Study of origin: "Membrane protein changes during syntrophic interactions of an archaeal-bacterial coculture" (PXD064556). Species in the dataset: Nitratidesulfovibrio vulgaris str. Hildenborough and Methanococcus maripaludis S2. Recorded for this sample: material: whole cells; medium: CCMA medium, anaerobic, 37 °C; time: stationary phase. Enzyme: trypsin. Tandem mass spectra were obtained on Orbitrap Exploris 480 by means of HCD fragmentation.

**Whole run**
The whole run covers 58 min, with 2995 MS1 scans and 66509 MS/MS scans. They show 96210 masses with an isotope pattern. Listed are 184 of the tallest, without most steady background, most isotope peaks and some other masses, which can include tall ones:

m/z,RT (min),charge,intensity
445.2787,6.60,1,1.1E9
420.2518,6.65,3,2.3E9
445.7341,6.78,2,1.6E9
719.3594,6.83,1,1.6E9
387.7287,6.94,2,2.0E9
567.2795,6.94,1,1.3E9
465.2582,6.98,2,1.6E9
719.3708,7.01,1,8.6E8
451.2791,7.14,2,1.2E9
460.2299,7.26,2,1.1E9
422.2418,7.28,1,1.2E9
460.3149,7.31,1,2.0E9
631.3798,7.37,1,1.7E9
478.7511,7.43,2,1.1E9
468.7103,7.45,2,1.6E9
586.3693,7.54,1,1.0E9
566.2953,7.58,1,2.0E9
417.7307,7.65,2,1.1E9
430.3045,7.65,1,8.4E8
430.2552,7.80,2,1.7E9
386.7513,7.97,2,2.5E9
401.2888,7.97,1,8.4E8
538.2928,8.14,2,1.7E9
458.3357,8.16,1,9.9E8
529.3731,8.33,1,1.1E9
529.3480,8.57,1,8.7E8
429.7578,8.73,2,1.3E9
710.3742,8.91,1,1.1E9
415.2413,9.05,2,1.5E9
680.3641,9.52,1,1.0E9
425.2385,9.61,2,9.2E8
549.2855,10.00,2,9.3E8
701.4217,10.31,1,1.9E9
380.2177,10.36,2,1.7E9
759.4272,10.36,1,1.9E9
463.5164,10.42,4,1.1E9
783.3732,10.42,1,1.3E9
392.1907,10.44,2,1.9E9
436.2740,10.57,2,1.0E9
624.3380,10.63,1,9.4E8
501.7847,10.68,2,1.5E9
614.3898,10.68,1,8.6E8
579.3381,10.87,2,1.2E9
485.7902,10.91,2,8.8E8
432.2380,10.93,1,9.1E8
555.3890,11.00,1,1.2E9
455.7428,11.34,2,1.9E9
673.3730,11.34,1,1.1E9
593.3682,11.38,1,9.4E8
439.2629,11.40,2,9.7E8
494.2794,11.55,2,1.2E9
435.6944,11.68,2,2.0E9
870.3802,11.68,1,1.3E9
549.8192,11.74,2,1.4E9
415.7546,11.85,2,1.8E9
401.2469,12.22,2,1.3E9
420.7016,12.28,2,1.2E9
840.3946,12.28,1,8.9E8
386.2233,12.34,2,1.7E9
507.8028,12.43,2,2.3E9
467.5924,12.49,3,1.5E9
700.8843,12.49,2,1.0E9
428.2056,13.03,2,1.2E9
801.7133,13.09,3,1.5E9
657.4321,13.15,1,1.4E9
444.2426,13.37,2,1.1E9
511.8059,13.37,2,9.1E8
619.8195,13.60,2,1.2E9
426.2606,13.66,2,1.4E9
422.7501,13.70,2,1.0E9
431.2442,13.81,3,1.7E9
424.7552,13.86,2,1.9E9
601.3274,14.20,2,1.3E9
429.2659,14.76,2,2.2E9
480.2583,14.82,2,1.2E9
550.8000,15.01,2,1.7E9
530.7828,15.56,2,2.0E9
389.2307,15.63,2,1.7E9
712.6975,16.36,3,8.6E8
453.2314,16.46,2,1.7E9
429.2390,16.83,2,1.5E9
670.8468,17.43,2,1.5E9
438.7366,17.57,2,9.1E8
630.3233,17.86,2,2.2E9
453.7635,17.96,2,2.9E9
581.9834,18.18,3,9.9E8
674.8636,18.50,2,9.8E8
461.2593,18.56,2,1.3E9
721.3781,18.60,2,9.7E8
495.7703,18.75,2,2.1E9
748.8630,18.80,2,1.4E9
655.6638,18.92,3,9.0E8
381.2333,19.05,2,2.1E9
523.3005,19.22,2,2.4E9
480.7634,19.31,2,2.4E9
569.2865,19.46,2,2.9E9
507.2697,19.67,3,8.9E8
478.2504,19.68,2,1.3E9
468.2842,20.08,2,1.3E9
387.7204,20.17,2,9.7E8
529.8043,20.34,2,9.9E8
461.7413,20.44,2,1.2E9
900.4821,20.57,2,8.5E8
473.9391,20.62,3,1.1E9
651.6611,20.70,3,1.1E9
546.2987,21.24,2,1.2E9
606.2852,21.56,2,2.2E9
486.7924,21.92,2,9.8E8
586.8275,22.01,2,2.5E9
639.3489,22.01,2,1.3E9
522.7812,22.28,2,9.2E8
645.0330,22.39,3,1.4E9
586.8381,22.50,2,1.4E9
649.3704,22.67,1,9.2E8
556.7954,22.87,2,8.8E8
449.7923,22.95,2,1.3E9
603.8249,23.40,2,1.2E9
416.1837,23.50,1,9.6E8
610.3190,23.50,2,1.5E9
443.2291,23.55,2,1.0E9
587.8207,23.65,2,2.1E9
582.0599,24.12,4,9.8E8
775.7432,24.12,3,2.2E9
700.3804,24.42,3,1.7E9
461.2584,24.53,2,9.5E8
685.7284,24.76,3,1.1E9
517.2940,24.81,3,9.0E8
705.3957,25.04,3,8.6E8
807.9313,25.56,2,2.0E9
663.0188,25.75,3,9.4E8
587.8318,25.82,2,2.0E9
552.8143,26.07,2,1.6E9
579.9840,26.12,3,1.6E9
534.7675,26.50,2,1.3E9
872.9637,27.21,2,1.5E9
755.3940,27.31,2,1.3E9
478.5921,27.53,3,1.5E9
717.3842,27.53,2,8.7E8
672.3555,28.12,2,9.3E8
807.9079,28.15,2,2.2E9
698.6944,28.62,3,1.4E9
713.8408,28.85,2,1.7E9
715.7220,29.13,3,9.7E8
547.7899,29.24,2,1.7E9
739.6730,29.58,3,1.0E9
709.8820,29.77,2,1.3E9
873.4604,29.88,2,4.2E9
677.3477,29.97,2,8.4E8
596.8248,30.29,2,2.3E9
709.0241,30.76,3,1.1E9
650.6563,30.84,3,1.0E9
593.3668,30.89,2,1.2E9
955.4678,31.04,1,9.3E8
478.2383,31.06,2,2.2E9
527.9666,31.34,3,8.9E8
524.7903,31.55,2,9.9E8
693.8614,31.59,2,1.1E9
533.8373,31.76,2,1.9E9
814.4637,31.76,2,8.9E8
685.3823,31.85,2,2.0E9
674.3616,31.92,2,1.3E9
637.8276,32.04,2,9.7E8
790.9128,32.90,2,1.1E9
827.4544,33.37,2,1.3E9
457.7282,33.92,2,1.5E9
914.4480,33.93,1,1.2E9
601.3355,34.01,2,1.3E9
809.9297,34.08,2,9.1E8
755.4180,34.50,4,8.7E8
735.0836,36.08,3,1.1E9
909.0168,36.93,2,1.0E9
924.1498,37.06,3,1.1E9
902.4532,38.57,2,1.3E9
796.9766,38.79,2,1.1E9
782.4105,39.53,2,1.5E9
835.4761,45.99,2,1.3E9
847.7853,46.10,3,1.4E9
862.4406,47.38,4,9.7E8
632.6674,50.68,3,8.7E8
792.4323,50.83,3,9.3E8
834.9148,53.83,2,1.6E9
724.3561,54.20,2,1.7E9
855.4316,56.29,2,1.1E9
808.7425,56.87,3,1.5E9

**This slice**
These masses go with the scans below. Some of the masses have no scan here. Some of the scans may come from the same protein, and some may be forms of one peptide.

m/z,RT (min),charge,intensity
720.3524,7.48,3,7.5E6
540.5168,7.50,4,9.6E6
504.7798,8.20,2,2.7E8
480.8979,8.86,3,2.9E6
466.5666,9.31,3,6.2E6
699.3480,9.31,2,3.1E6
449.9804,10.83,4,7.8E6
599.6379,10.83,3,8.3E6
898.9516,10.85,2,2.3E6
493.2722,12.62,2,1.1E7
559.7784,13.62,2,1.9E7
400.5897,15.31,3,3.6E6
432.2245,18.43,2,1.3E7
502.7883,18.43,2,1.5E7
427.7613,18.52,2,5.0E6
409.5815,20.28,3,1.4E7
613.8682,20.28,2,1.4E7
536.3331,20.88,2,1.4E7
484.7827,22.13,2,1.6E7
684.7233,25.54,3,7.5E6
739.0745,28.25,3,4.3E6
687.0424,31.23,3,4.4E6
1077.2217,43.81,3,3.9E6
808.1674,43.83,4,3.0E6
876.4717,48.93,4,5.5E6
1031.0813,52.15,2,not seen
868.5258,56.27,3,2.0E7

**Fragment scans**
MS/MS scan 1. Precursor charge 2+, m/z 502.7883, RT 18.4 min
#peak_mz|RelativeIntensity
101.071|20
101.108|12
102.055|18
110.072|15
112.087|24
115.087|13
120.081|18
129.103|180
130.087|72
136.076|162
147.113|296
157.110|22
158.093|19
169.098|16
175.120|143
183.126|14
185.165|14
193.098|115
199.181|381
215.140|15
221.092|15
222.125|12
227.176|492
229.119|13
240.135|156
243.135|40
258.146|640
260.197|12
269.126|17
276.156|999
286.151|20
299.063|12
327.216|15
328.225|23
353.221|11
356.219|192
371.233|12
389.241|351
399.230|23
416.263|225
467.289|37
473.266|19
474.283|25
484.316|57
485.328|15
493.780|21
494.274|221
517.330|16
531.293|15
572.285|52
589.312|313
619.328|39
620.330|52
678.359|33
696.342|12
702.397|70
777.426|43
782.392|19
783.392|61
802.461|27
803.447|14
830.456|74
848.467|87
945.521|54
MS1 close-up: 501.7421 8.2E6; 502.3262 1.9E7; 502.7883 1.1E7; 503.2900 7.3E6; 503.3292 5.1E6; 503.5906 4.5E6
Interpretation: RAVFDLQR
Conf.: 99%
Protein: Response regulator (DVU_2580, Q728M3, Nitratidesulfovibrio vulgaris)
Peak assignments:
101.07 → Q immonium
112.09 → R-NH3 immonium
120.08 → F immonium
157.11 → y1-H2O+
158.09 → y1-NH3+
175.12 → y1+
286.15 → y2-NH3+
327.22 → b3+
416.26 → y3+
474.28 → b4+
493.78 → prec-H2O++
494.27 → prec-NH3++
531.29 → y4+
572.29 → b5-NH3+
589.31 → b5+
678.36 → y5+
702.40 → b6+
777.43 → y6+
802.46 → a7+
830.46 → b7+
848.47 → y7+

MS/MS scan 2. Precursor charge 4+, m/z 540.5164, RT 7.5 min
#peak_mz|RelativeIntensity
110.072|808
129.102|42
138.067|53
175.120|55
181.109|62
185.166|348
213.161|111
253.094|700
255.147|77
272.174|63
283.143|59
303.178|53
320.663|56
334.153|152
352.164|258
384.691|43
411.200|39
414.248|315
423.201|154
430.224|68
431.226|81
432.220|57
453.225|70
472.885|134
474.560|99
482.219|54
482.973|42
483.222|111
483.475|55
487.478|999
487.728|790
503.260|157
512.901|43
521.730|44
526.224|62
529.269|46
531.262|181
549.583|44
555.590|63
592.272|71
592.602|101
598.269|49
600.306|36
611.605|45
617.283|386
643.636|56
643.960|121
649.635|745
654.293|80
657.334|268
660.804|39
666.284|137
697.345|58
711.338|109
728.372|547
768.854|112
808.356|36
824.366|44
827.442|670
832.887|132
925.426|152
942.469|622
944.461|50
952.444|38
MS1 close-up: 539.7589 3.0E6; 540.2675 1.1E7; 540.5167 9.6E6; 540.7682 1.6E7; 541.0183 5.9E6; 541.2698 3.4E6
Interpretation: LVPGQQDTSGRDHAGHAEAGR
Conf.: 99%
Protein: Response regulator (DVU_2580, Q728M3, Nitratidesulfovibrio vulgaris)
Peak assignments:
110.07 → H immonium
175.12 → y1+
185.17 → a2+
213.16 → b2+
283.14 → int PGQ
303.18 → y3+
320.66 → y6++
384.69 → y8++
411.20 → int PGQQ
432.22 → y4+
453.23 → y9++
474.56 → y14+++
487.48 → y19++++
487.73 → y19++++ M+1
503.26 → y5+
512.90 → y15+++
526.22 → int PGQQD
555.59 → y16+++
598.27 → y17+++
649.64 → y19+++
660.80 → y13++
697.35 → y7+
711.34 → y14++
768.85 → y15++
824.37 → y16-NH3++
832.89 → y16++
925.43 → y18++

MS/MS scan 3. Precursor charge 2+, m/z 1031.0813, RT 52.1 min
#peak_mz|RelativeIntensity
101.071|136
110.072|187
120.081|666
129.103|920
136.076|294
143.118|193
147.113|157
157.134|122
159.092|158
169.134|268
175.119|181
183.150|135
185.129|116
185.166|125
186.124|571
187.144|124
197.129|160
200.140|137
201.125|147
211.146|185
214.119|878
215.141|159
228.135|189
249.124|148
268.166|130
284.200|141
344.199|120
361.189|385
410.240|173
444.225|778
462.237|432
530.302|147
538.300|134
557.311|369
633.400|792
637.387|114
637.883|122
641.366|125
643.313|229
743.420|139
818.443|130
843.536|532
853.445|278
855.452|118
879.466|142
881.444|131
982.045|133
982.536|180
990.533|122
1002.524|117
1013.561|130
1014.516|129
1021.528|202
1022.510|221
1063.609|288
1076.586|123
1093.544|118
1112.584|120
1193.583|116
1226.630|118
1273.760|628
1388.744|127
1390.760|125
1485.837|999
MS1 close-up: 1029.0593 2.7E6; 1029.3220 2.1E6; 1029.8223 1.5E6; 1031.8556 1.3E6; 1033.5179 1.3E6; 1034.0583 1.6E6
Interpretation: NVFTLPDPLGYPIPIYIK via the M+1 peak
Conf.: 99%
Protein: Response regulator (DVU_2580, Q728M3, Nitratidesulfovibrio vulgaris)
Peak assignments:
120.08 → F immonium
129.10 → y1-H2O+
136.08 → Y immonium
147.11 → y1+
183.15 → int LP-CO
186.12 → a2+
187.14 → int TL-CO
197.13 → int TL-H2O
211.15 → int LP
214.12 → b2+
215.14 → int TL
249.12 → int FT
268.17 → int PLG
361.19 → b3+
444.23 → b4-H2O+
462.24 → b4+
557.31 → b5-H2O+
633.40 → y5+
637.39 → y11++
637.88 → y11++ M+1
641.37 → int PLGYPI
643.31 → int PDPLGY
743.42 → y13++
843.54 → y7+
1273.76 → y11+
1485.84 → y13+

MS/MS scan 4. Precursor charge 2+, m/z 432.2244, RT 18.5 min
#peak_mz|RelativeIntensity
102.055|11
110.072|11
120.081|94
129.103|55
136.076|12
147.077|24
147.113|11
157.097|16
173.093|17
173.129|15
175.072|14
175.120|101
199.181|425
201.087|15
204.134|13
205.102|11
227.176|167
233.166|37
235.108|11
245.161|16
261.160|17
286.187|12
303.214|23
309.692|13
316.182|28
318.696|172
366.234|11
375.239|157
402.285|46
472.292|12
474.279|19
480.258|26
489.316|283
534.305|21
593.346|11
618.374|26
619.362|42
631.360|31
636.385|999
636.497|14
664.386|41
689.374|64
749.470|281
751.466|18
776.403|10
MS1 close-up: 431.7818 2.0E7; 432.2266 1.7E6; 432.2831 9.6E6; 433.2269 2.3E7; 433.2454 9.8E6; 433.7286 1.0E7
Interpretation: SSGGTWLR
Conf.: 90%
Protein: Response regulator (DVU_2580, Q728M3, Nitratidesulfovibrio vulgaris)
Peak assignments:
147.08 → a2+
175.07 → b2+
175.12 → y1+
474.28 → y3+
689.37 → y6+
776.40 → y7+
Apparently also in the isolation window: ILFSVKR/2 at m/z 431.78, with b2+ 227.18, y2+ 303.21, y3+ 402.29, y4+ 489.32, y5+ 636.39, y6+ 749.47

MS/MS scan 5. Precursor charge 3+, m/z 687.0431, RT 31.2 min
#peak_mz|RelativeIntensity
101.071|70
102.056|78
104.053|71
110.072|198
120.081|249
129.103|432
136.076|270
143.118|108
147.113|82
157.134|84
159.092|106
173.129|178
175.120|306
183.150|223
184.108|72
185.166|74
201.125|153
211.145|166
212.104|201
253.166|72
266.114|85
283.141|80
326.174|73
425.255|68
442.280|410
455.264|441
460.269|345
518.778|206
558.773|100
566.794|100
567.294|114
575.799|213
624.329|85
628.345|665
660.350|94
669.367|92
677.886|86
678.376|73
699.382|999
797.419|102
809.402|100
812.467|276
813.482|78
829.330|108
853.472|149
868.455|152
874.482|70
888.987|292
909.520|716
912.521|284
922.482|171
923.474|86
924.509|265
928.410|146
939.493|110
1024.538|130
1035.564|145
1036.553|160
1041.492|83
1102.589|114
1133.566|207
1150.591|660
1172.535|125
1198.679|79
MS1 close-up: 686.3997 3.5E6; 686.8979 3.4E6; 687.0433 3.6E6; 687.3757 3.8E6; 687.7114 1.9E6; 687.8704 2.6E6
Interpretation: NPAASRPDLLDPLAGEPGLR
Conf.: 99%
Protein: Response regulator (DVU_2580, Q728M3, Nitratidesulfovibrio vulgaris)
Peak assignments:
102.06 → E immonium
175.12 → y1+
183.15 → int PL-CO
184.11 → a2+
211.15 → int PL
212.10 → b2+
266.11 → b3-NH3+
283.14 → b3+
326.17 → int PDL
425.26 → y4-NH3+
442.28 → y4+
455.26 → y9++
566.79 → b11-H2O++
567.29 → b11-H2O++ M+1
575.80 → b11++
624.33 → b12++
628.35 → y6+
699.38 → y7+
809.40 → b8+
812.47 → y8+
853.47 → y16++
888.99 → y17++
909.52 → y9+
922.48 → b9+
924.51 → y18++
1024.54 → y10+
1035.56 → b10+
1133.57 → b11-NH3+
1150.59 → b11+
Apparently also in the isolation window: IRDILVSDWVR/2 at m/z 686.40, with y3+ 460.27, y7+ 874.48, b8+ 912.52, y9+ 1102.59

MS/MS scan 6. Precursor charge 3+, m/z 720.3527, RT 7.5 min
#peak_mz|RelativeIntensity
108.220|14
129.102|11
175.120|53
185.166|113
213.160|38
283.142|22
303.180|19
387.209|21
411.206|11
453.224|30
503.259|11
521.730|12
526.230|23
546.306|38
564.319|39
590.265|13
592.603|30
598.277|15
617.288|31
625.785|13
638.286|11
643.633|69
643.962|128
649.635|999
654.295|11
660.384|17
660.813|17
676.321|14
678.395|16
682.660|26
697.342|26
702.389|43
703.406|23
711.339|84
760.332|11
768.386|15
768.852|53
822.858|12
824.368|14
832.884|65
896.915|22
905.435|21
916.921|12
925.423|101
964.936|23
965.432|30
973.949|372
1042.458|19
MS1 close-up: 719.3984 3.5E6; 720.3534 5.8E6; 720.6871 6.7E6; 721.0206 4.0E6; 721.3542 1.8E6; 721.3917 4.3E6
Same neutral mass as scan 2, at another charge and at about the same time. Recurring here: scan 2's y7+, y9++, y13++, y14++, y15++, y16++, y18++ and y19+++.
Interpretation: LVPGQQDTSGRDHAGHAEAGR
Conf.: 99%
Protein: Response regulator (DVU_2580, Q728M3, Nitratidesulfovibrio vulgaris)
Peak assignments:
175.12 → y1+
185.17 → a2+
213.16 → b2+
283.14 → int PGQ
303.18 → y3+
453.22 → y9++
503.26 → y5+
526.23 → int PGQQD
617.29 → y18+++
649.64 → y19+++
660.81 → y13++
682.66 → y20+++
697.34 → y7+
711.34 → y14++
760.33 → y15-NH3++
768.39 → y8+
768.85 → y15++
824.37 → y16-NH3++
832.88 → y16++
896.92 → y17++
905.44 → y9+
916.92 → y18-NH3++
925.42 → y18++
964.94 → y19-H2O++
965.43 → y19-NH3++
973.95 → y19++

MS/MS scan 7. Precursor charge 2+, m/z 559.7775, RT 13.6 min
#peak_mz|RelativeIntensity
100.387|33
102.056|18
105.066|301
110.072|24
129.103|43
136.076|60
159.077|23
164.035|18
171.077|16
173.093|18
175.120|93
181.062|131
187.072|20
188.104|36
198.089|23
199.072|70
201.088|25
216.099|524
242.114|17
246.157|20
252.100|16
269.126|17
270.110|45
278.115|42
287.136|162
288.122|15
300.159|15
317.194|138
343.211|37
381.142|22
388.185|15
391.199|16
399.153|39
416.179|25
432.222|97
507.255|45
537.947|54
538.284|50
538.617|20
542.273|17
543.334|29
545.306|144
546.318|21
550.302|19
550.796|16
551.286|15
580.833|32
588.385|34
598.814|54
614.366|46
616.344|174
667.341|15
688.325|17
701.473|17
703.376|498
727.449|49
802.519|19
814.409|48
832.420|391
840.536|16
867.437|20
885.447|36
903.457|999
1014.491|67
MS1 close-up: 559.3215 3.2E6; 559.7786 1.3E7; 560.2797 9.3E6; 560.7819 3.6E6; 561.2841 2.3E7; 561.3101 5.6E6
Interpretation: SQAESALDAAR
Conf.: 99%
Protein: Response regulator (DVU_2580, Q728M3, Nitratidesulfovibrio vulgaris)
Peak assignments:
102.06 → E immonium
159.08 → int SA
173.09 → int AE-CO
175.12 → y1+
187.07 → int DA
188.10 → a2+
198.09 → b2-H2O+
199.07 → b2-NH3+
201.09 → int AE
216.10 → b2+
246.16 → y2+
269.13 → b3-H2O+
270.11 → b3-NH3+
287.14 → b3+
288.12 → int AES
300.16 → y6-NH3++
317.19 → y3+
388.19 → a4+
399.15 → b4-NH3+
416.18 → b4+
432.22 → y4+
507.26 → y10-H2O++
545.31 → y5+
616.34 → y6+
703.38 → y7+
814.41 → y8-H2O+
832.42 → y8+
885.45 → y9-H2O+
903.46 → y9+
1014.49 → y10-NH3+
Apparently also in the isolation window: GGYLIAPNGKK/2 at m/z 559.32, with b3+ 278.12, b4+ 391.20, y6+ 614.37, y7+ 727.45, y8+ 840.54

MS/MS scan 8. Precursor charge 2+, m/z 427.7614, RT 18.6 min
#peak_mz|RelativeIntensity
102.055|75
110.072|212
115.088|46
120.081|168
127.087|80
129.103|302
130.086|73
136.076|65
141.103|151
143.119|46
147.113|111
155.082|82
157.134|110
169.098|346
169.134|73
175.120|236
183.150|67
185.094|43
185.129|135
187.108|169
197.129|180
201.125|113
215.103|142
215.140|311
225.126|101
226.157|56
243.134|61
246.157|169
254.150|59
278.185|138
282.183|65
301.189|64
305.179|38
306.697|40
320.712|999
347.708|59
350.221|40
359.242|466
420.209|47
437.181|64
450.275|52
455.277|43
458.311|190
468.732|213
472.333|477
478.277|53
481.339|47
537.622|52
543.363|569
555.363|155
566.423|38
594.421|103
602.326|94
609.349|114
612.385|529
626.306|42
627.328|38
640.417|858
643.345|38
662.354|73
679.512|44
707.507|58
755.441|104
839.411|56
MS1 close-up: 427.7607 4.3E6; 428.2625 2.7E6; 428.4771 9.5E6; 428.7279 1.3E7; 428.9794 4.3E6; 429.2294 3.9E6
Interpretation: VDPALIAR
Conf.: 50%
Alternative assignments: VDPALLAR, 50%
The sequence fits with Ile and with Leu.
Protein: Response regulator (DVU_2580, Q728M3, Nitratidesulfovibrio vulgaris)
Peak assignments under the best match:
141.10 → int PA-CO
157.13 → int AL-CO
169.10 → int PA
175.12 → y1+
185.13 → int AL
187.11 → a2+
215.10 → b2+
246.16 → y2+
282.18 → int PAL
320.71 → y6++
359.24 → y3+
543.36 → y5+
640.42 → y6+
755.44 → y7+

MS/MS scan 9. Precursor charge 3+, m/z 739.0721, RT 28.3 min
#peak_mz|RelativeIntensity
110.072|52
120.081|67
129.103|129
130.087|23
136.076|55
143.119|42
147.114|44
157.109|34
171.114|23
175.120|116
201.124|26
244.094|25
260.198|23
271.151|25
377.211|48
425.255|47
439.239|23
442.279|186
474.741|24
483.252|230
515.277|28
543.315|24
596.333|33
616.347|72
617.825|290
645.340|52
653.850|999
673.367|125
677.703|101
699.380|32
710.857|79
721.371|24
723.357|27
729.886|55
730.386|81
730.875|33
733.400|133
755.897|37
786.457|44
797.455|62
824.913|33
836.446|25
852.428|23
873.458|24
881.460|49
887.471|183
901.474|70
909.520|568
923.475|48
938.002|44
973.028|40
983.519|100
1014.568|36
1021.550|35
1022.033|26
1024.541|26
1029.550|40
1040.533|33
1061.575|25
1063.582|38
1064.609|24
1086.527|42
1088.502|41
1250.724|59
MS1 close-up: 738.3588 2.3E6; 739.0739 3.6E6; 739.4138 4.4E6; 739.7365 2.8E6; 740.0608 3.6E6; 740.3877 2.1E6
Relative to scan 5, this peptide measures about 156.09 Da heavier. Recurring here: scan 5's y1+, y4+, y7+, y9+ and y10+. Moved by the same mass, divided by the ion's charge: that scan's b3+ to 439.24 (b4+ here), b11++ to 653.85 (b12++ here).
Interpretation: RNPAASRPDLLDPLAGEPGLR
Conf.: 90%
Protein: Response regulator (DVU_2580, Q728M3, Nitratidesulfovibrio vulgaris)
Peak assignments:
143.12 → int GL-CO
157.11 → y1-H2O+
171.11 → int GL
175.12 → y1+
271.15 → b2+
377.21 → b7++
425.26 → y4-NH3+
439.24 → b4+
442.28 → y4+
474.74 → b9-NH3++
483.25 → b9++
596.33 → b11++
645.34 → b12-NH3++
653.85 → b12++
699.38 → y7+
733.40 → prec-NH3+++
887.47 → b17++
909.52 → y9+
973.03 → y19++
1021.55 → y20-NH3++
1024.54 → y10+
1250.72 → y12+

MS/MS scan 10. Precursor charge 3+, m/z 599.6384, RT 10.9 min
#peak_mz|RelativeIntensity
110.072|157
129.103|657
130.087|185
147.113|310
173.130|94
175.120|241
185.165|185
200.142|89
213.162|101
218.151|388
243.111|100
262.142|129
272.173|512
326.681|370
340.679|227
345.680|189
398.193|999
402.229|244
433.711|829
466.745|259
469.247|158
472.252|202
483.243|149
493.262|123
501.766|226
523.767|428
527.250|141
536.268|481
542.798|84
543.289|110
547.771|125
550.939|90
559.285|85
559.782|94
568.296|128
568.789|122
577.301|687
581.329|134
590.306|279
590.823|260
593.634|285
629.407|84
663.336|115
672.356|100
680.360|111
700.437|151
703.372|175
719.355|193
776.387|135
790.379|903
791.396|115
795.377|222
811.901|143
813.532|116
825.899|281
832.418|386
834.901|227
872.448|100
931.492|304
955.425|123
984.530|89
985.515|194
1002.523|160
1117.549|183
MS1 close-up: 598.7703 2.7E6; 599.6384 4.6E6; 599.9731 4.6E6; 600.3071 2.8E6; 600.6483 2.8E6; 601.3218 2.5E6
Interpretation: SLRDAHDAVEERAEAK
Conf.: 99%
Protein: Response regulator (DVU_2580, Q728M3, Nitratidesulfovibrio vulgaris)
Peak assignments:
110.07 → H immonium
129.10 → y1-H2O+
130.09 → y1-NH3+
147.11 → y1+
173.13 → a2+
200.14 → y2-H2O+
218.15 → y2+
340.68 → b6++
398.19 → b7++
433.71 → b8++
472.25 → b4+
483.24 → b9++
501.77 → y9++
543.29 → b5+
547.77 → b10++
559.29 → y10++
559.78 → y10++ M+1
593.63 → prec-H2O+++
703.37 → y6+
790.38 → b14++
795.38 → b7+
825.90 → b15++
832.42 → y7+
931.49 → y8+
1002.52 → y9+
1117.55 → y10+

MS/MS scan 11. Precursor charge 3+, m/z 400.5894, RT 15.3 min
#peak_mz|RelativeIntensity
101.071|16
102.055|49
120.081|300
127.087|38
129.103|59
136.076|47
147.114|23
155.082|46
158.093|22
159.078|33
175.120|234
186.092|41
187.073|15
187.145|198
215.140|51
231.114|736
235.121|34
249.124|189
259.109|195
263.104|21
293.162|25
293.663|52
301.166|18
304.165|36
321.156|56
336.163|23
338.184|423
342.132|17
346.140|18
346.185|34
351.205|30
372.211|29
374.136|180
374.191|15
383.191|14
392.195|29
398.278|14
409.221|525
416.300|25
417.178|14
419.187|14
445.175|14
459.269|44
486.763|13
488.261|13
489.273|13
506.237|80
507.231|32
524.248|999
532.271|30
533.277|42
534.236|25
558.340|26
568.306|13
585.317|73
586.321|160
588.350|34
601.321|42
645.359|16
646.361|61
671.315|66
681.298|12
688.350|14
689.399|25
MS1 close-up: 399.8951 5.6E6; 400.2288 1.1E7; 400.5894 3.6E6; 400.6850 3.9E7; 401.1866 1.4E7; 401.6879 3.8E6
Interpretation: KLGVLTGDLRK
Conf.: 90%
Protein: Response regulator (DVU_2580, Q728M3, Nitratidesulfovibrio vulgaris)
Peak assignments:
129.10 → y1-H2O+
147.11 → y1+
398.28 → b4+
416.30 → y3+
588.35 → y5+
689.40 → y6+

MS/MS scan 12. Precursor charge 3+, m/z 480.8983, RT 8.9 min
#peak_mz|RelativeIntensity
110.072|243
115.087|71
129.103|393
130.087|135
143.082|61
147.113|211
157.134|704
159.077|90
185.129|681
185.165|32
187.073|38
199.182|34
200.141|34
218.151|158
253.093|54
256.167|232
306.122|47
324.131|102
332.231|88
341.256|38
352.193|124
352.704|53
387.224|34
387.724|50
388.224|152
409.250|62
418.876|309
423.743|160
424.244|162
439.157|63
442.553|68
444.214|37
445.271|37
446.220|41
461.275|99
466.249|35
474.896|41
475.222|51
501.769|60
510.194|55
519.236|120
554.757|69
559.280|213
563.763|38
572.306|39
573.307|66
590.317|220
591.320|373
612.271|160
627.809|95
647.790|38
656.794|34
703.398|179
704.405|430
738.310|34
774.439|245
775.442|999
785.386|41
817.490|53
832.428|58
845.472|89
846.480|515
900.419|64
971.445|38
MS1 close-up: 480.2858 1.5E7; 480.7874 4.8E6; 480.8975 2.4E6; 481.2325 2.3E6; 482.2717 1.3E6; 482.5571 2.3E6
Compared with scan 10, this peptide measures about 356.22 Da lighter. Shared peaks include that scan's y1+, y2+, y7+, y9++ and y10++. Moved by the same mass, divided by the ion's charge: that scan's b5+ to 187.07 (b2+ here), b7+ to 439.16 (b4+ here), b14++ to 612.27 (b11++ here), b15++ to 647.79 (b12++ here).
Interpretation: DAHDAVEERAEAK
Conf.: 99%
Protein: Response regulator (DVU_2580, Q728M3, Nitratidesulfovibrio vulgaris)
Peak assignments:
110.07 → H immonium
129.10 → y1-H2O+
130.09 → y1-NH3+
147.11 → y1+
159.08 → a2+
187.07 → b2+
200.14 → y2-H2O+
218.15 → y2+
306.12 → b3-H2O+
324.13 → b3+
352.19 → y6++
418.88 → y11+++
439.16 → b4+
442.55 → y12+++
466.25 → y8++
474.90 → prec-H2O+++
475.22 → prec-NH3+++
501.77 → y9++
510.19 → b5+
559.28 → y10++
612.27 → b11++
627.81 → y11++
647.79 → b12++
738.31 → b7+
832.43 → y7+
Apparently also in the isolation window: LAAIEEGKK/2 at m/z 479.78, with b2+ 185.13, b3+ 256.17, y3+ 332.23, y4+ 461.28, y5+ 590.32, y6+ 703.40, y7+ 774.44, y8+ 845.47

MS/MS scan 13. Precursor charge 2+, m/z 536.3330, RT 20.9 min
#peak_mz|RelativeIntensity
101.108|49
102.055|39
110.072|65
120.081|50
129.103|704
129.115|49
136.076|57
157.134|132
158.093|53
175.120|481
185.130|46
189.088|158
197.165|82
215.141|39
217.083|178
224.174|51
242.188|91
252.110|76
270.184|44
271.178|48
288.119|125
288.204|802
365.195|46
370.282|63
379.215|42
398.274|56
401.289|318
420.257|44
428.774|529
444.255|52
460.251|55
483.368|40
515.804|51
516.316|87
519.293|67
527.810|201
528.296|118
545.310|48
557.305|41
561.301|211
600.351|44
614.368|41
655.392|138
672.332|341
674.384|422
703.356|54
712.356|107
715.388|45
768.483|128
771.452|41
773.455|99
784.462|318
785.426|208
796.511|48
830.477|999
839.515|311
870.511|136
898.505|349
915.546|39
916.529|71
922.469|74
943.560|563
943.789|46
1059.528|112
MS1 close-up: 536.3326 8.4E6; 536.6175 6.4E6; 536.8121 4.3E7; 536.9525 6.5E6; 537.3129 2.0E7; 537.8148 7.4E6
Against scan 11, this peptide measures about 128.09 Da lighter. The peaks in common include that scan's b4+. Moved by the same mass: that scan's y3+ to 288.20 (y2+ here), y5+ to 460.25 (y4+ here), y6+ to 561.30 (y5+ here).
Interpretation: KLGVLTGDLR
Conf.: 99%
Protein: Response regulator (DVU_2580, Q728M3, Nitratidesulfovibrio vulgaris)
Peak assignments:
101.11 → a1+
129.12 → R immonium
158.09 → y1-NH3+
175.12 → y1+
215.14 → int LT
224.17 → b2-H2O+
242.19 → b2+
270.18 → int LGV
271.18 → y2-NH3+
288.20 → y2+
370.28 → a4+
398.27 → b4+
460.25 → y4+
561.30 → y5+
674.38 → y6+
773.46 → y7+
784.46 → b8+
830.48 → y8+
943.56 → y9+

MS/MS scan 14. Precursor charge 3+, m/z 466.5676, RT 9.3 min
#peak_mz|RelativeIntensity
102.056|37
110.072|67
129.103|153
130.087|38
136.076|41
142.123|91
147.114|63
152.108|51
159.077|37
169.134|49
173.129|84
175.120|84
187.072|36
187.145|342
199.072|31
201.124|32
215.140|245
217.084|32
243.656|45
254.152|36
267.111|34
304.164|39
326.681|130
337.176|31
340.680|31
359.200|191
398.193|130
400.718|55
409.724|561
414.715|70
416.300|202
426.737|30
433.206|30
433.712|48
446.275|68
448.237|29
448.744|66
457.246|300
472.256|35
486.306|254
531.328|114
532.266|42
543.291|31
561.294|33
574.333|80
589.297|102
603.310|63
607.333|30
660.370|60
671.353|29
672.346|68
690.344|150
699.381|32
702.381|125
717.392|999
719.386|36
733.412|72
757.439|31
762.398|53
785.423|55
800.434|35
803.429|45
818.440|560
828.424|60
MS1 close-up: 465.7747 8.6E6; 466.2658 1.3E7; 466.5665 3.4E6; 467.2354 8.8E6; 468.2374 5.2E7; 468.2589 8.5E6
Compared with scan 10, this peptide measures about 399.21 Da lighter. Recurring here: scan 10's b4+, b5+, b6++, b7++ and b8++. Moved by the same mass: scan 10's y6+ to 304.16 (y2+ here), y7+ to 433.21 (y3+ here), y9+ to 603.31 (y5+ here).
Interpretation: SLRDAHDAVEER
Conf.: 90%
Protein: Response regulator (DVU_2580, Q728M3, Nitratidesulfovibrio vulgaris)
Peak assignments:
102.06 → E immonium
110.07 → H immonium
173.13 → a2+
175.12 → y1+
201.12 → b2+
304.16 → y2+
340.68 → b6++
398.19 → b7++
433.21 → y3+
433.71 → b8++
472.26 → b4+
543.29 → b5+
603.31 → y5+

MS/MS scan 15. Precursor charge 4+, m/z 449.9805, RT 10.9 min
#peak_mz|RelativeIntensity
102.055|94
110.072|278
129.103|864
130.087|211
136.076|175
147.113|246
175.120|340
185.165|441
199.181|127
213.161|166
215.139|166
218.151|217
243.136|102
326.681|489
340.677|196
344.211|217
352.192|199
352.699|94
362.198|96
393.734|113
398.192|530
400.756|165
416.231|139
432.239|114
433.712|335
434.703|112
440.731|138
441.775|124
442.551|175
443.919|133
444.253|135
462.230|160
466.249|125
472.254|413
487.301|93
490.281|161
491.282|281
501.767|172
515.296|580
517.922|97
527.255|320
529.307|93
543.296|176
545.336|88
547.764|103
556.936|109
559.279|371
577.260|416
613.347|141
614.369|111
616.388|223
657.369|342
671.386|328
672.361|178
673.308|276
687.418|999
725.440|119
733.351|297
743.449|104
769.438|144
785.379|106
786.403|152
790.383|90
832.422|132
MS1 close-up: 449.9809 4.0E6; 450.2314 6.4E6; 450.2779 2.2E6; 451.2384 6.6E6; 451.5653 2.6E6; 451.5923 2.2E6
The same neutral mass as scan 10, at another charge and at about the same time. Recurring here: that scan's b8++, b10++, b14++, y1+, y2+, y7+, y9++ and y10++.
Interpretation: SLRDAHDAVEERAEAK
Conf.: 99%
Protein: Response regulator (DVU_2580, Q728M3, Nitratidesulfovibrio vulgaris)
Peak assignments:
102.06 → E immonium
110.07 → H immonium
129.10 → y1-H2O+
130.09 → y1-NH3+
147.11 → y1+
218.15 → y2+
340.68 → b6++
352.19 → y6++
398.19 → b7++
433.71 → b8++
442.55 → y12+++
466.25 → y8++
472.25 → b4+
501.77 → y9++
515.30 → a5+
527.26 → b14+++
543.30 → b5+
547.76 → b10++
559.28 → y10++
790.38 → b14++
832.42 → y7+

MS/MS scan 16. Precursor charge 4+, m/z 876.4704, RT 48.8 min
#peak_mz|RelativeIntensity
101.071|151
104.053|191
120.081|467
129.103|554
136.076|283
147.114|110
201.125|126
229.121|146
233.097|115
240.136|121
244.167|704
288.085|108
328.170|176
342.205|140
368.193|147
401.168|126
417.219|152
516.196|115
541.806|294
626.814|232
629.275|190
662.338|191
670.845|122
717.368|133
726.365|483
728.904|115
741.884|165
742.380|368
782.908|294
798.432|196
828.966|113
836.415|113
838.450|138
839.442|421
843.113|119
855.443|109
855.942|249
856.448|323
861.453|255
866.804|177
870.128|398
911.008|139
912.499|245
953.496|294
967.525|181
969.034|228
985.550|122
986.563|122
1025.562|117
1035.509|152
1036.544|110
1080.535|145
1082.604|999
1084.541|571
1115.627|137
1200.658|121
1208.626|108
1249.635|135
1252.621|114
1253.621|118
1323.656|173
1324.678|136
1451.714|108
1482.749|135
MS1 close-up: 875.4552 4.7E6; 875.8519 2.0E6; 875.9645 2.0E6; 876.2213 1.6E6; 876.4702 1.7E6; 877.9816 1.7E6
Interpretation: MTIAPRPADMPAAQLLLDLGDDLPGTAHIYVPK via the M+2 peak
Conf.: 99%
Protein: Response regulator (DVU_2580, Q728M3, Nitratidesulfovibrio vulgaris)
Peak assignments:
101.07 → Q immonium
104.05 → M immonium
129.10 → y1-H2O+
136.08 → Y immonium
147.11 → y1+
201.13 → int LD-CO
229.12 → int LD
233.10 → b2+
240.14 → int PAA
244.17 → y2+
288.09 → int GDD
328.17 → b3-H2O+
342.21 → int LLD
368.19 → int PAAQ
401.17 → int DLGD
417.22 → b4+
541.81 → y10++
626.81 → b12++
662.34 → b13++
717.37 → b14-H2O++
726.37 → b14++
741.88 → y14++
742.38 → y14++ M+1
782.91 → b15++
798.43 → y15++
838.45 → b8+
839.44 → b16++
855.94 → y16++
856.45 → y16++ M+1
912.50 → y17++
953.50 → b9+
967.53 → y9-H2O+
969.03 → y18++
985.55 → y9+
1025.56 → y19++
1082.60 → y10+
1084.54 → b10+
1200.66 → y23-NH3++
1249.64 → b24-H2O++
1252.62 → b12+
1253.62 → b12+ M+1
1323.66 → b13+
1451.71 → b14+
1482.75 → y14+

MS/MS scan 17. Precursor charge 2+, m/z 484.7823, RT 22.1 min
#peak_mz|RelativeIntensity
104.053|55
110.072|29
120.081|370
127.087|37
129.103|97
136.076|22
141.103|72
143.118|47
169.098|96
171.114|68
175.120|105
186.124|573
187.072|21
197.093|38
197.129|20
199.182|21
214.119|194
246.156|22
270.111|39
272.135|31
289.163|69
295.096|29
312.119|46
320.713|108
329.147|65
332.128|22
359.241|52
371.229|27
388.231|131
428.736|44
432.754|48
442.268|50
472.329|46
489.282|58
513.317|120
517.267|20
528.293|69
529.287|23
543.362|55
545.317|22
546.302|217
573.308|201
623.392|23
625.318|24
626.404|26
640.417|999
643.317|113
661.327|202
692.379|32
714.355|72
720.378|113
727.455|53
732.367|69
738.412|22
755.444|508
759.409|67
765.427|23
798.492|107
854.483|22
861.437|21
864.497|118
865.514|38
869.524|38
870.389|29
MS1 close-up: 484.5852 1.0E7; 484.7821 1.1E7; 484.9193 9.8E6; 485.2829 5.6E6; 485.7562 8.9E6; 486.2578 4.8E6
Interpretation: NVDPALLAR
Conf.: 99%
Protein: Response regulator (DVU_2580, Q728M3, Nitratidesulfovibrio vulgaris)
Peak assignments:
141.10 → int PA-CO
169.10 → int PA
175.12 → y1+
186.12 → a2+
197.09 → b2-NH3+
214.12 → b2+
246.16 → y2+
312.12 → b3-NH3+
320.71 → y6++
329.15 → b3+
359.24 → y3+
472.33 → y4+
543.36 → y5+
623.39 → y6-NH3+
640.42 → y6+
738.41 → y7-NH3+
755.44 → y7+
Apparently also in the isolation window: KLEAMFADGTVNR/3 at m/z 484.58, with y2+ 289.16, b3+ 371.23, y3+ 388.23, b4+ 442.27, y4+ 489.28, y5+ 546.30, b5+ 573.31, y6+ 661.33, b6+ 720.38, y7+ 732.37

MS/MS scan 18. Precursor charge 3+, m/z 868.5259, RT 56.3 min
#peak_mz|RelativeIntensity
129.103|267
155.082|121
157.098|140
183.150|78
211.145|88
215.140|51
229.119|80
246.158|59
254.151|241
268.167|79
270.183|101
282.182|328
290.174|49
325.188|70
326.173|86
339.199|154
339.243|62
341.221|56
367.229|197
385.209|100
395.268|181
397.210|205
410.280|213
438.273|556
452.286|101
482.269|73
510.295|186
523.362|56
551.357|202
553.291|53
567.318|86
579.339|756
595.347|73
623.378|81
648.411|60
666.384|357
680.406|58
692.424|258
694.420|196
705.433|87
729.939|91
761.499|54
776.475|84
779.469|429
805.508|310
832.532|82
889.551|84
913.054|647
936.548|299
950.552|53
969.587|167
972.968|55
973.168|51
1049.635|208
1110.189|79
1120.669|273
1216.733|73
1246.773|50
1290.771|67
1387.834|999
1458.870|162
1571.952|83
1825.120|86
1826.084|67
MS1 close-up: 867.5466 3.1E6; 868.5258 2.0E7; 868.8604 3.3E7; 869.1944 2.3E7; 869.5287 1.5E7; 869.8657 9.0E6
Interpretation: GVIDPLALPGVLAPGIALMLLPHVAR
Conf.: 99%
Protein: Response regulator (DVU_2580, Q728M3, Nitratidesulfovibrio vulgaris)
Peak assignments:
129.10 → a2+
155.08 → int PG
157.10 → b2+
183.15 → int PL-CO
211.15 → int PL
229.12 → int ID
246.16 → y2+
254.15 → int PGV
268.17 → int LPG
270.18 → b3+
282.18 → int PLA
290.17 → y5++
326.17 → int IDP
341.22 → int GVLA
385.21 → b4+
395.27 → int PLAL
397.21 → int DPLA
438.27 → int PGVLA
452.29 → int PGIAL
482.27 → b5+
579.34 → y5+
595.35 → b6+
666.38 → b7+
692.42 → y6+
694.42 → y13++
729.94 → y14++
779.47 → b8+
805.51 → y7+
913.05 → y18++
936.55 → y8+
969.59 → y19++
1049.64 → y9+
1110.19 → y22++
1120.67 → y10+
1216.73 → b13+
1290.77 → y12+
1387.83 → y13+
1458.87 → y14+
1571.95 → y15+

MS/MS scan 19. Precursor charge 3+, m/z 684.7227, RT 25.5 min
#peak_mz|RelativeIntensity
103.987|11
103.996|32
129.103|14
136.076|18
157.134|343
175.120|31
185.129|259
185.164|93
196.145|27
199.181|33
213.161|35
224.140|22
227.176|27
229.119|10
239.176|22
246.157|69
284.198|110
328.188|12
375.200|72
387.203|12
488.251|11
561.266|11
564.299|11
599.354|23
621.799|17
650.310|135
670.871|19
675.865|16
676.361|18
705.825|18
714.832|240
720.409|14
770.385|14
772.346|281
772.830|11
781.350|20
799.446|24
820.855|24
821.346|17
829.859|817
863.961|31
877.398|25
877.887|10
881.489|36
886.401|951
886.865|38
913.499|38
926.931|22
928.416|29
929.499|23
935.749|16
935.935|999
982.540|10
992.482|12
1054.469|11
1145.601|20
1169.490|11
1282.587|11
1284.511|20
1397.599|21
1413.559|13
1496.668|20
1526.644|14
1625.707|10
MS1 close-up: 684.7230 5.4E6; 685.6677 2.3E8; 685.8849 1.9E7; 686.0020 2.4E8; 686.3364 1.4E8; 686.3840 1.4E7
Interpretation: LLVESAVGATDKGSIHLSVR
Conf.: 90%
Protein: Response regulator (DVU_2580, Q728M3, Nitratidesulfovibrio vulgaris)
Peak assignments:
175.12 → y1+
199.18 → a2+
227.18 → b2+
670.87 → y13++
720.41 → y14++
799.45 → y16++
863.96 → y17++
913.50 → y18++
Apparently also in the isolation window: AIVIDDEGGTRFGYADEAR/3 at m/z 685.67, with b2+ 185.13, y2+ 246.16, b3+ 284.20, y3+ 375.20, y5+ 561.27, y7+ 781.35, y8+ 928.42

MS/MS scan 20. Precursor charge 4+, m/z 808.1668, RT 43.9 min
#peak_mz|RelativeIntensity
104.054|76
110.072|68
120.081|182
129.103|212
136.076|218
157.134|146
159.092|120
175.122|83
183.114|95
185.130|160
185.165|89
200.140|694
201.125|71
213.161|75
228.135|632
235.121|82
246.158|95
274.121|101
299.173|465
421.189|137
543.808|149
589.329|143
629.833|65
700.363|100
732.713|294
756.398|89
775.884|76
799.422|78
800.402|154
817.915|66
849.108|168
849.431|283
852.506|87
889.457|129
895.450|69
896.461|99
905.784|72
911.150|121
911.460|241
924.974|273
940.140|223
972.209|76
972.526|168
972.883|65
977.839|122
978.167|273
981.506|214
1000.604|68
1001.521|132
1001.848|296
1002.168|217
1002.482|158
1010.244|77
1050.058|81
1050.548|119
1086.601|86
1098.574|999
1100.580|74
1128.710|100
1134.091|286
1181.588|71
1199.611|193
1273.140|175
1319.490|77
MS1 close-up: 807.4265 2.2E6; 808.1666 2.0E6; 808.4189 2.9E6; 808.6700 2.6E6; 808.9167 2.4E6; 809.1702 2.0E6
Interpretation: NLALSWFMAPHLAQVYEGDAQRVNETLR
Conf.: 99%
Protein: Response regulator (DVU_2580, Q728M3, Nitratidesulfovibrio vulgaris)
Peak assignments:
104.05 → M immonium
110.07 → H immonium
120.08 → F immonium
136.08 → Y immonium
157.13 → int LA-CO
159.09 → W immonium
175.12 → y1+
183.11 → int LS-H2O
185.13 → int LA
200.14 → a2+
201.13 → int LS
228.14 → b2+
235.12 → int PH
274.12 → int SW
299.17 → b3+
421.19 → int SWF
543.81 → y9++
629.83 → y11++
700.36 → y18+++
732.71 → y19+++
756.40 → y20+++
775.88 → y13++
849.11 → y22+++
889.46 → y15++
924.97 → y16++
940.14 → y24+++
972.53 → y17-H2O++
977.84 → y25+++
978.17 → y25+++ M+1
981.51 → y17++
1001.52 → y26+++
1001.85 → y26+++ M+1
1050.06 → y18++
1086.60 → y9+
1098.57 → y19++
1134.09 → y20++
1199.61 → y21++
1273.14 → y22++

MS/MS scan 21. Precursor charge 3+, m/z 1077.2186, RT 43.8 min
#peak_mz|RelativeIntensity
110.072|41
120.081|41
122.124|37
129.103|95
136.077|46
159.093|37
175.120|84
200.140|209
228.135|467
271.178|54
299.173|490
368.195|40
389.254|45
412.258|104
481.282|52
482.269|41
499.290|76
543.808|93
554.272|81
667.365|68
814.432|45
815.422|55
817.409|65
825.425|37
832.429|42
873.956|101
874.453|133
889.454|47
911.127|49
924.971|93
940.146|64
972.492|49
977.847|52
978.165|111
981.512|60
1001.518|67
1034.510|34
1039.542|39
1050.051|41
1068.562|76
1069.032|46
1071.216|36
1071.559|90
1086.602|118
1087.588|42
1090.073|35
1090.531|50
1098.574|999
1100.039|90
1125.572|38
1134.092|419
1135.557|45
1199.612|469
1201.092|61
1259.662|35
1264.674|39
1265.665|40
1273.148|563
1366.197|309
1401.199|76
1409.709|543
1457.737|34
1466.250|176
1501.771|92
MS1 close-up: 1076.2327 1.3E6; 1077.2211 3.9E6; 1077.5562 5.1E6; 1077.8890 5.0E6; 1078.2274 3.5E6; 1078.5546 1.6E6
Same neutral mass as scan 20, at another charge and at about the same time. Shared peaks include that scan's y16++, y17++, y18++, y19++, y20++, y21++, y22++ and y26+++.
Interpretation: NLALSWFMAPHLAQVYEGDAQRVNETLR
Conf.: 99%
Protein: Response regulator (DVU_2580, Q728M3, Nitratidesulfovibrio vulgaris)
Peak assignments:
110.07 → H immonium
120.08 → F immonium
136.08 → Y immonium
159.09 → W immonium
175.12 → y1+
200.14 → a2+
228.14 → b2+
271.18 → a3+
299.17 → b3+
389.25 → y3+
412.26 → b4+
481.28 → b5-H2O+
482.27 → b5-NH3+
499.29 → b5+
543.81 → y9++
667.37 → b6-H2O+
814.43 → b7-H2O+
815.42 → b7-NH3+
825.43 → y14++
832.43 → b7+
889.45 → y15++
924.97 → y16++
972.49 → y17-H2O++
981.51 → y17++
1001.52 → y26+++
1034.51 → b9+
1050.05 → y18++
1071.22 → prec-H2O+++
1071.56 → prec-NH3+++
1086.60 → y9+
1090.07 → y19-NH3++
1098.57 → y19++
1125.57 → y20-NH3++
1134.09 → y20++
1199.61 → y21++
1273.15 → y22++
1366.20 → y23++
1401.20 → y24-NH3++
1409.71 → y24++
1457.74 → y25-NH3++
1466.25 → y25++
1501.77 → y26++

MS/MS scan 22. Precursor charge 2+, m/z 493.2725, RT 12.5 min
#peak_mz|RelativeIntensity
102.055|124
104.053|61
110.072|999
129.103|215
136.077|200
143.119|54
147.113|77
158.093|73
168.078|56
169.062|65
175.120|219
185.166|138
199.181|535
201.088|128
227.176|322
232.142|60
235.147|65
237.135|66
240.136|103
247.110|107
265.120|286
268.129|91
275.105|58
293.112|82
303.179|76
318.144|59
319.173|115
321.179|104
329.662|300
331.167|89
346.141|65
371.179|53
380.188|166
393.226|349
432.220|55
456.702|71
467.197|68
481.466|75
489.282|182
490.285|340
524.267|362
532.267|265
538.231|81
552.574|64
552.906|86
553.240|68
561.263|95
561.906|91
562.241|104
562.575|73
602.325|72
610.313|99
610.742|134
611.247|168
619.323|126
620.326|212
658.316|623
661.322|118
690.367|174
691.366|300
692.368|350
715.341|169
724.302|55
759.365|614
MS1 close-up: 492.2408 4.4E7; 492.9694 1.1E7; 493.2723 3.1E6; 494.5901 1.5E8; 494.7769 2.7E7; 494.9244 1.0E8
Interpretation: LITPEEQR
Conf.: 99%
Protein: Response regulator (DVU_2580, Q728M3, Nitratidesulfovibrio vulgaris)
Peak assignments:
102.06 → E immonium
158.09 → y1-NH3+
175.12 → y1+
199.18 → a2+
227.18 → b2+
303.18 → y2+
329.66 → y5++
371.18 → y6-H2O++
380.19 → y6++
432.22 → y3+
561.26 → y4+
658.32 → y5+
759.37 → y6+

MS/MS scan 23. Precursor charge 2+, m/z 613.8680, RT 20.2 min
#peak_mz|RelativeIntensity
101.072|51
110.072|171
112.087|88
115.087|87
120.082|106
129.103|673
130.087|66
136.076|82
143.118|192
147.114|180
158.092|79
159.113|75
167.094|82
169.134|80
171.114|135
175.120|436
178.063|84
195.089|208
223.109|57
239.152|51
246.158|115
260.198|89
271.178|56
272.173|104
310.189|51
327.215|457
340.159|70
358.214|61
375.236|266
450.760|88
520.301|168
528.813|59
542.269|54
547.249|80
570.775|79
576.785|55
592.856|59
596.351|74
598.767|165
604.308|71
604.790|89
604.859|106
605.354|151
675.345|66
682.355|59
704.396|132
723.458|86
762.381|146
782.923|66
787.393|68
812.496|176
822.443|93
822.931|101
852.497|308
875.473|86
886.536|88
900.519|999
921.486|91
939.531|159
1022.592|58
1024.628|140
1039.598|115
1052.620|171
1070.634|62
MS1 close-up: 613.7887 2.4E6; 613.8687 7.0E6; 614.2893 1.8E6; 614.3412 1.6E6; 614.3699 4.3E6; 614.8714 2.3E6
Interpretation: AVRPVSIESLR
Conf.: 99%
Protein: Response regulator (DVU_2580, Q728M3, Nitratidesulfovibrio vulgaris)
Peak assignments:
112.09 → R-NH3 immonium
143.12 → a2+
158.09 → y1-NH3+
171.11 → b2+
175.12 → y1+
271.18 → y2-NH3+
310.19 → b3-NH3+
327.22 → b3+
358.21 → y3-NH3+
375.24 → y3+
450.76 → y8++
520.30 → y9-NH3++
528.81 → y9++
604.86 → prec-H2O++
605.35 → prec-NH3++
704.40 → y6+
723.46 → b7+
852.50 → b8+
900.52 → y8+
939.53 → b9+
1039.60 → y9-NH3+
1052.62 → b10+

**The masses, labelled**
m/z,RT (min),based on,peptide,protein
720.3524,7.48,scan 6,LVPGQQDTSGRDHAGHAEAGR,Response regulator (Q728M3)
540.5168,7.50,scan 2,LVPGQQDTSGRDHAGHAEAGR,Response regulator (Q728M3)
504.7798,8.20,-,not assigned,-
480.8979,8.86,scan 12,DAHDAVEERAEAK,Response regulator (Q728M3)
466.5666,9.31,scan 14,SLRDAHDAVEER,Response regulator (Q728M3)
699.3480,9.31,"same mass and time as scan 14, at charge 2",SLRDAHDAVEER,Response regulator (Q728M3)
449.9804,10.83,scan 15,SLRDAHDAVEERAEAK,Response regulator (Q728M3)
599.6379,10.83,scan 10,SLRDAHDAVEERAEAK,Response regulator (Q728M3)
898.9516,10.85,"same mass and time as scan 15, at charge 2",SLRDAHDAVEERAEAK,Response regulator (Q728M3)
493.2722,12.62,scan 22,LITPEEQR,Response regulator (Q728M3)
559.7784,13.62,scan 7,SQAESALDAAR,Response regulator (Q728M3)
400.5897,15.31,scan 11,KLGVLTGDLRK,Response regulator (Q728M3)
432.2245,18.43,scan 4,SSGGTWLR,Response regulator (Q728M3)
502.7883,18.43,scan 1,RAVFDLQR,Response regulator (Q728M3)
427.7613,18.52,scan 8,VDPALIAR (I or L uncertain),Response regulator (Q728M3)
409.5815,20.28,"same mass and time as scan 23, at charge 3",AVRPVSIESLR,Response regulator (Q728M3)
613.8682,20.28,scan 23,AVRPVSIESLR,Response regulator (Q728M3)
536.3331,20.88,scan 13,KLGVLTGDLR,Response regulator (Q728M3)
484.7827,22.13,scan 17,NVDPALLAR,Response regulator (Q728M3)
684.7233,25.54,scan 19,LLVESAVGATDKGSIHLSVR,Response regulator (Q728M3)
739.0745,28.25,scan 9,RNPAASRPDLLDPLAGEPGLR,Response regulator (Q728M3)
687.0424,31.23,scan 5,NPAASRPDLLDPLAGEPGLR,Response regulator (Q728M3)
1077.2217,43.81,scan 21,NLALSWFMAPHLAQVYEGDAQRVNETLR,Response regulator (Q728M3)
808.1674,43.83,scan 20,NLALSWFMAPHLAQVYEGDAQRVNETLR,Response regulator (Q728M3)
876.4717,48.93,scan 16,MTIAPRPADMPAAQLLLDLGDDLPGTAHIYVPK via the M+2 peak,Response regulator (Q728M3)
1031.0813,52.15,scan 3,NVFTLPDPLGYPIPIYIK via the M+1 peak,Response regulator (Q728M3)
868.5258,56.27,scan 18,GVIDPLALPGVLAPGIALMLLPHVAR,Response regulator (Q728M3)

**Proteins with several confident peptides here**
- Scans 1, 2, 3, 4, 5, 6, 7, 8, 9, 10, 11, 12, 13, 14, 15, 16, 17, 18, 19, 20, 21, 22 and 23: 20 peptides of Response regulator (DVU_2580, Q728M3, Nitratidesulfovibrio vulgaris). These scans cover residues 69-79, 123-163, 182-199, 277-302, 441-469, 507-527, 535-543, 573-594 and 606-677 of its 1373 residues.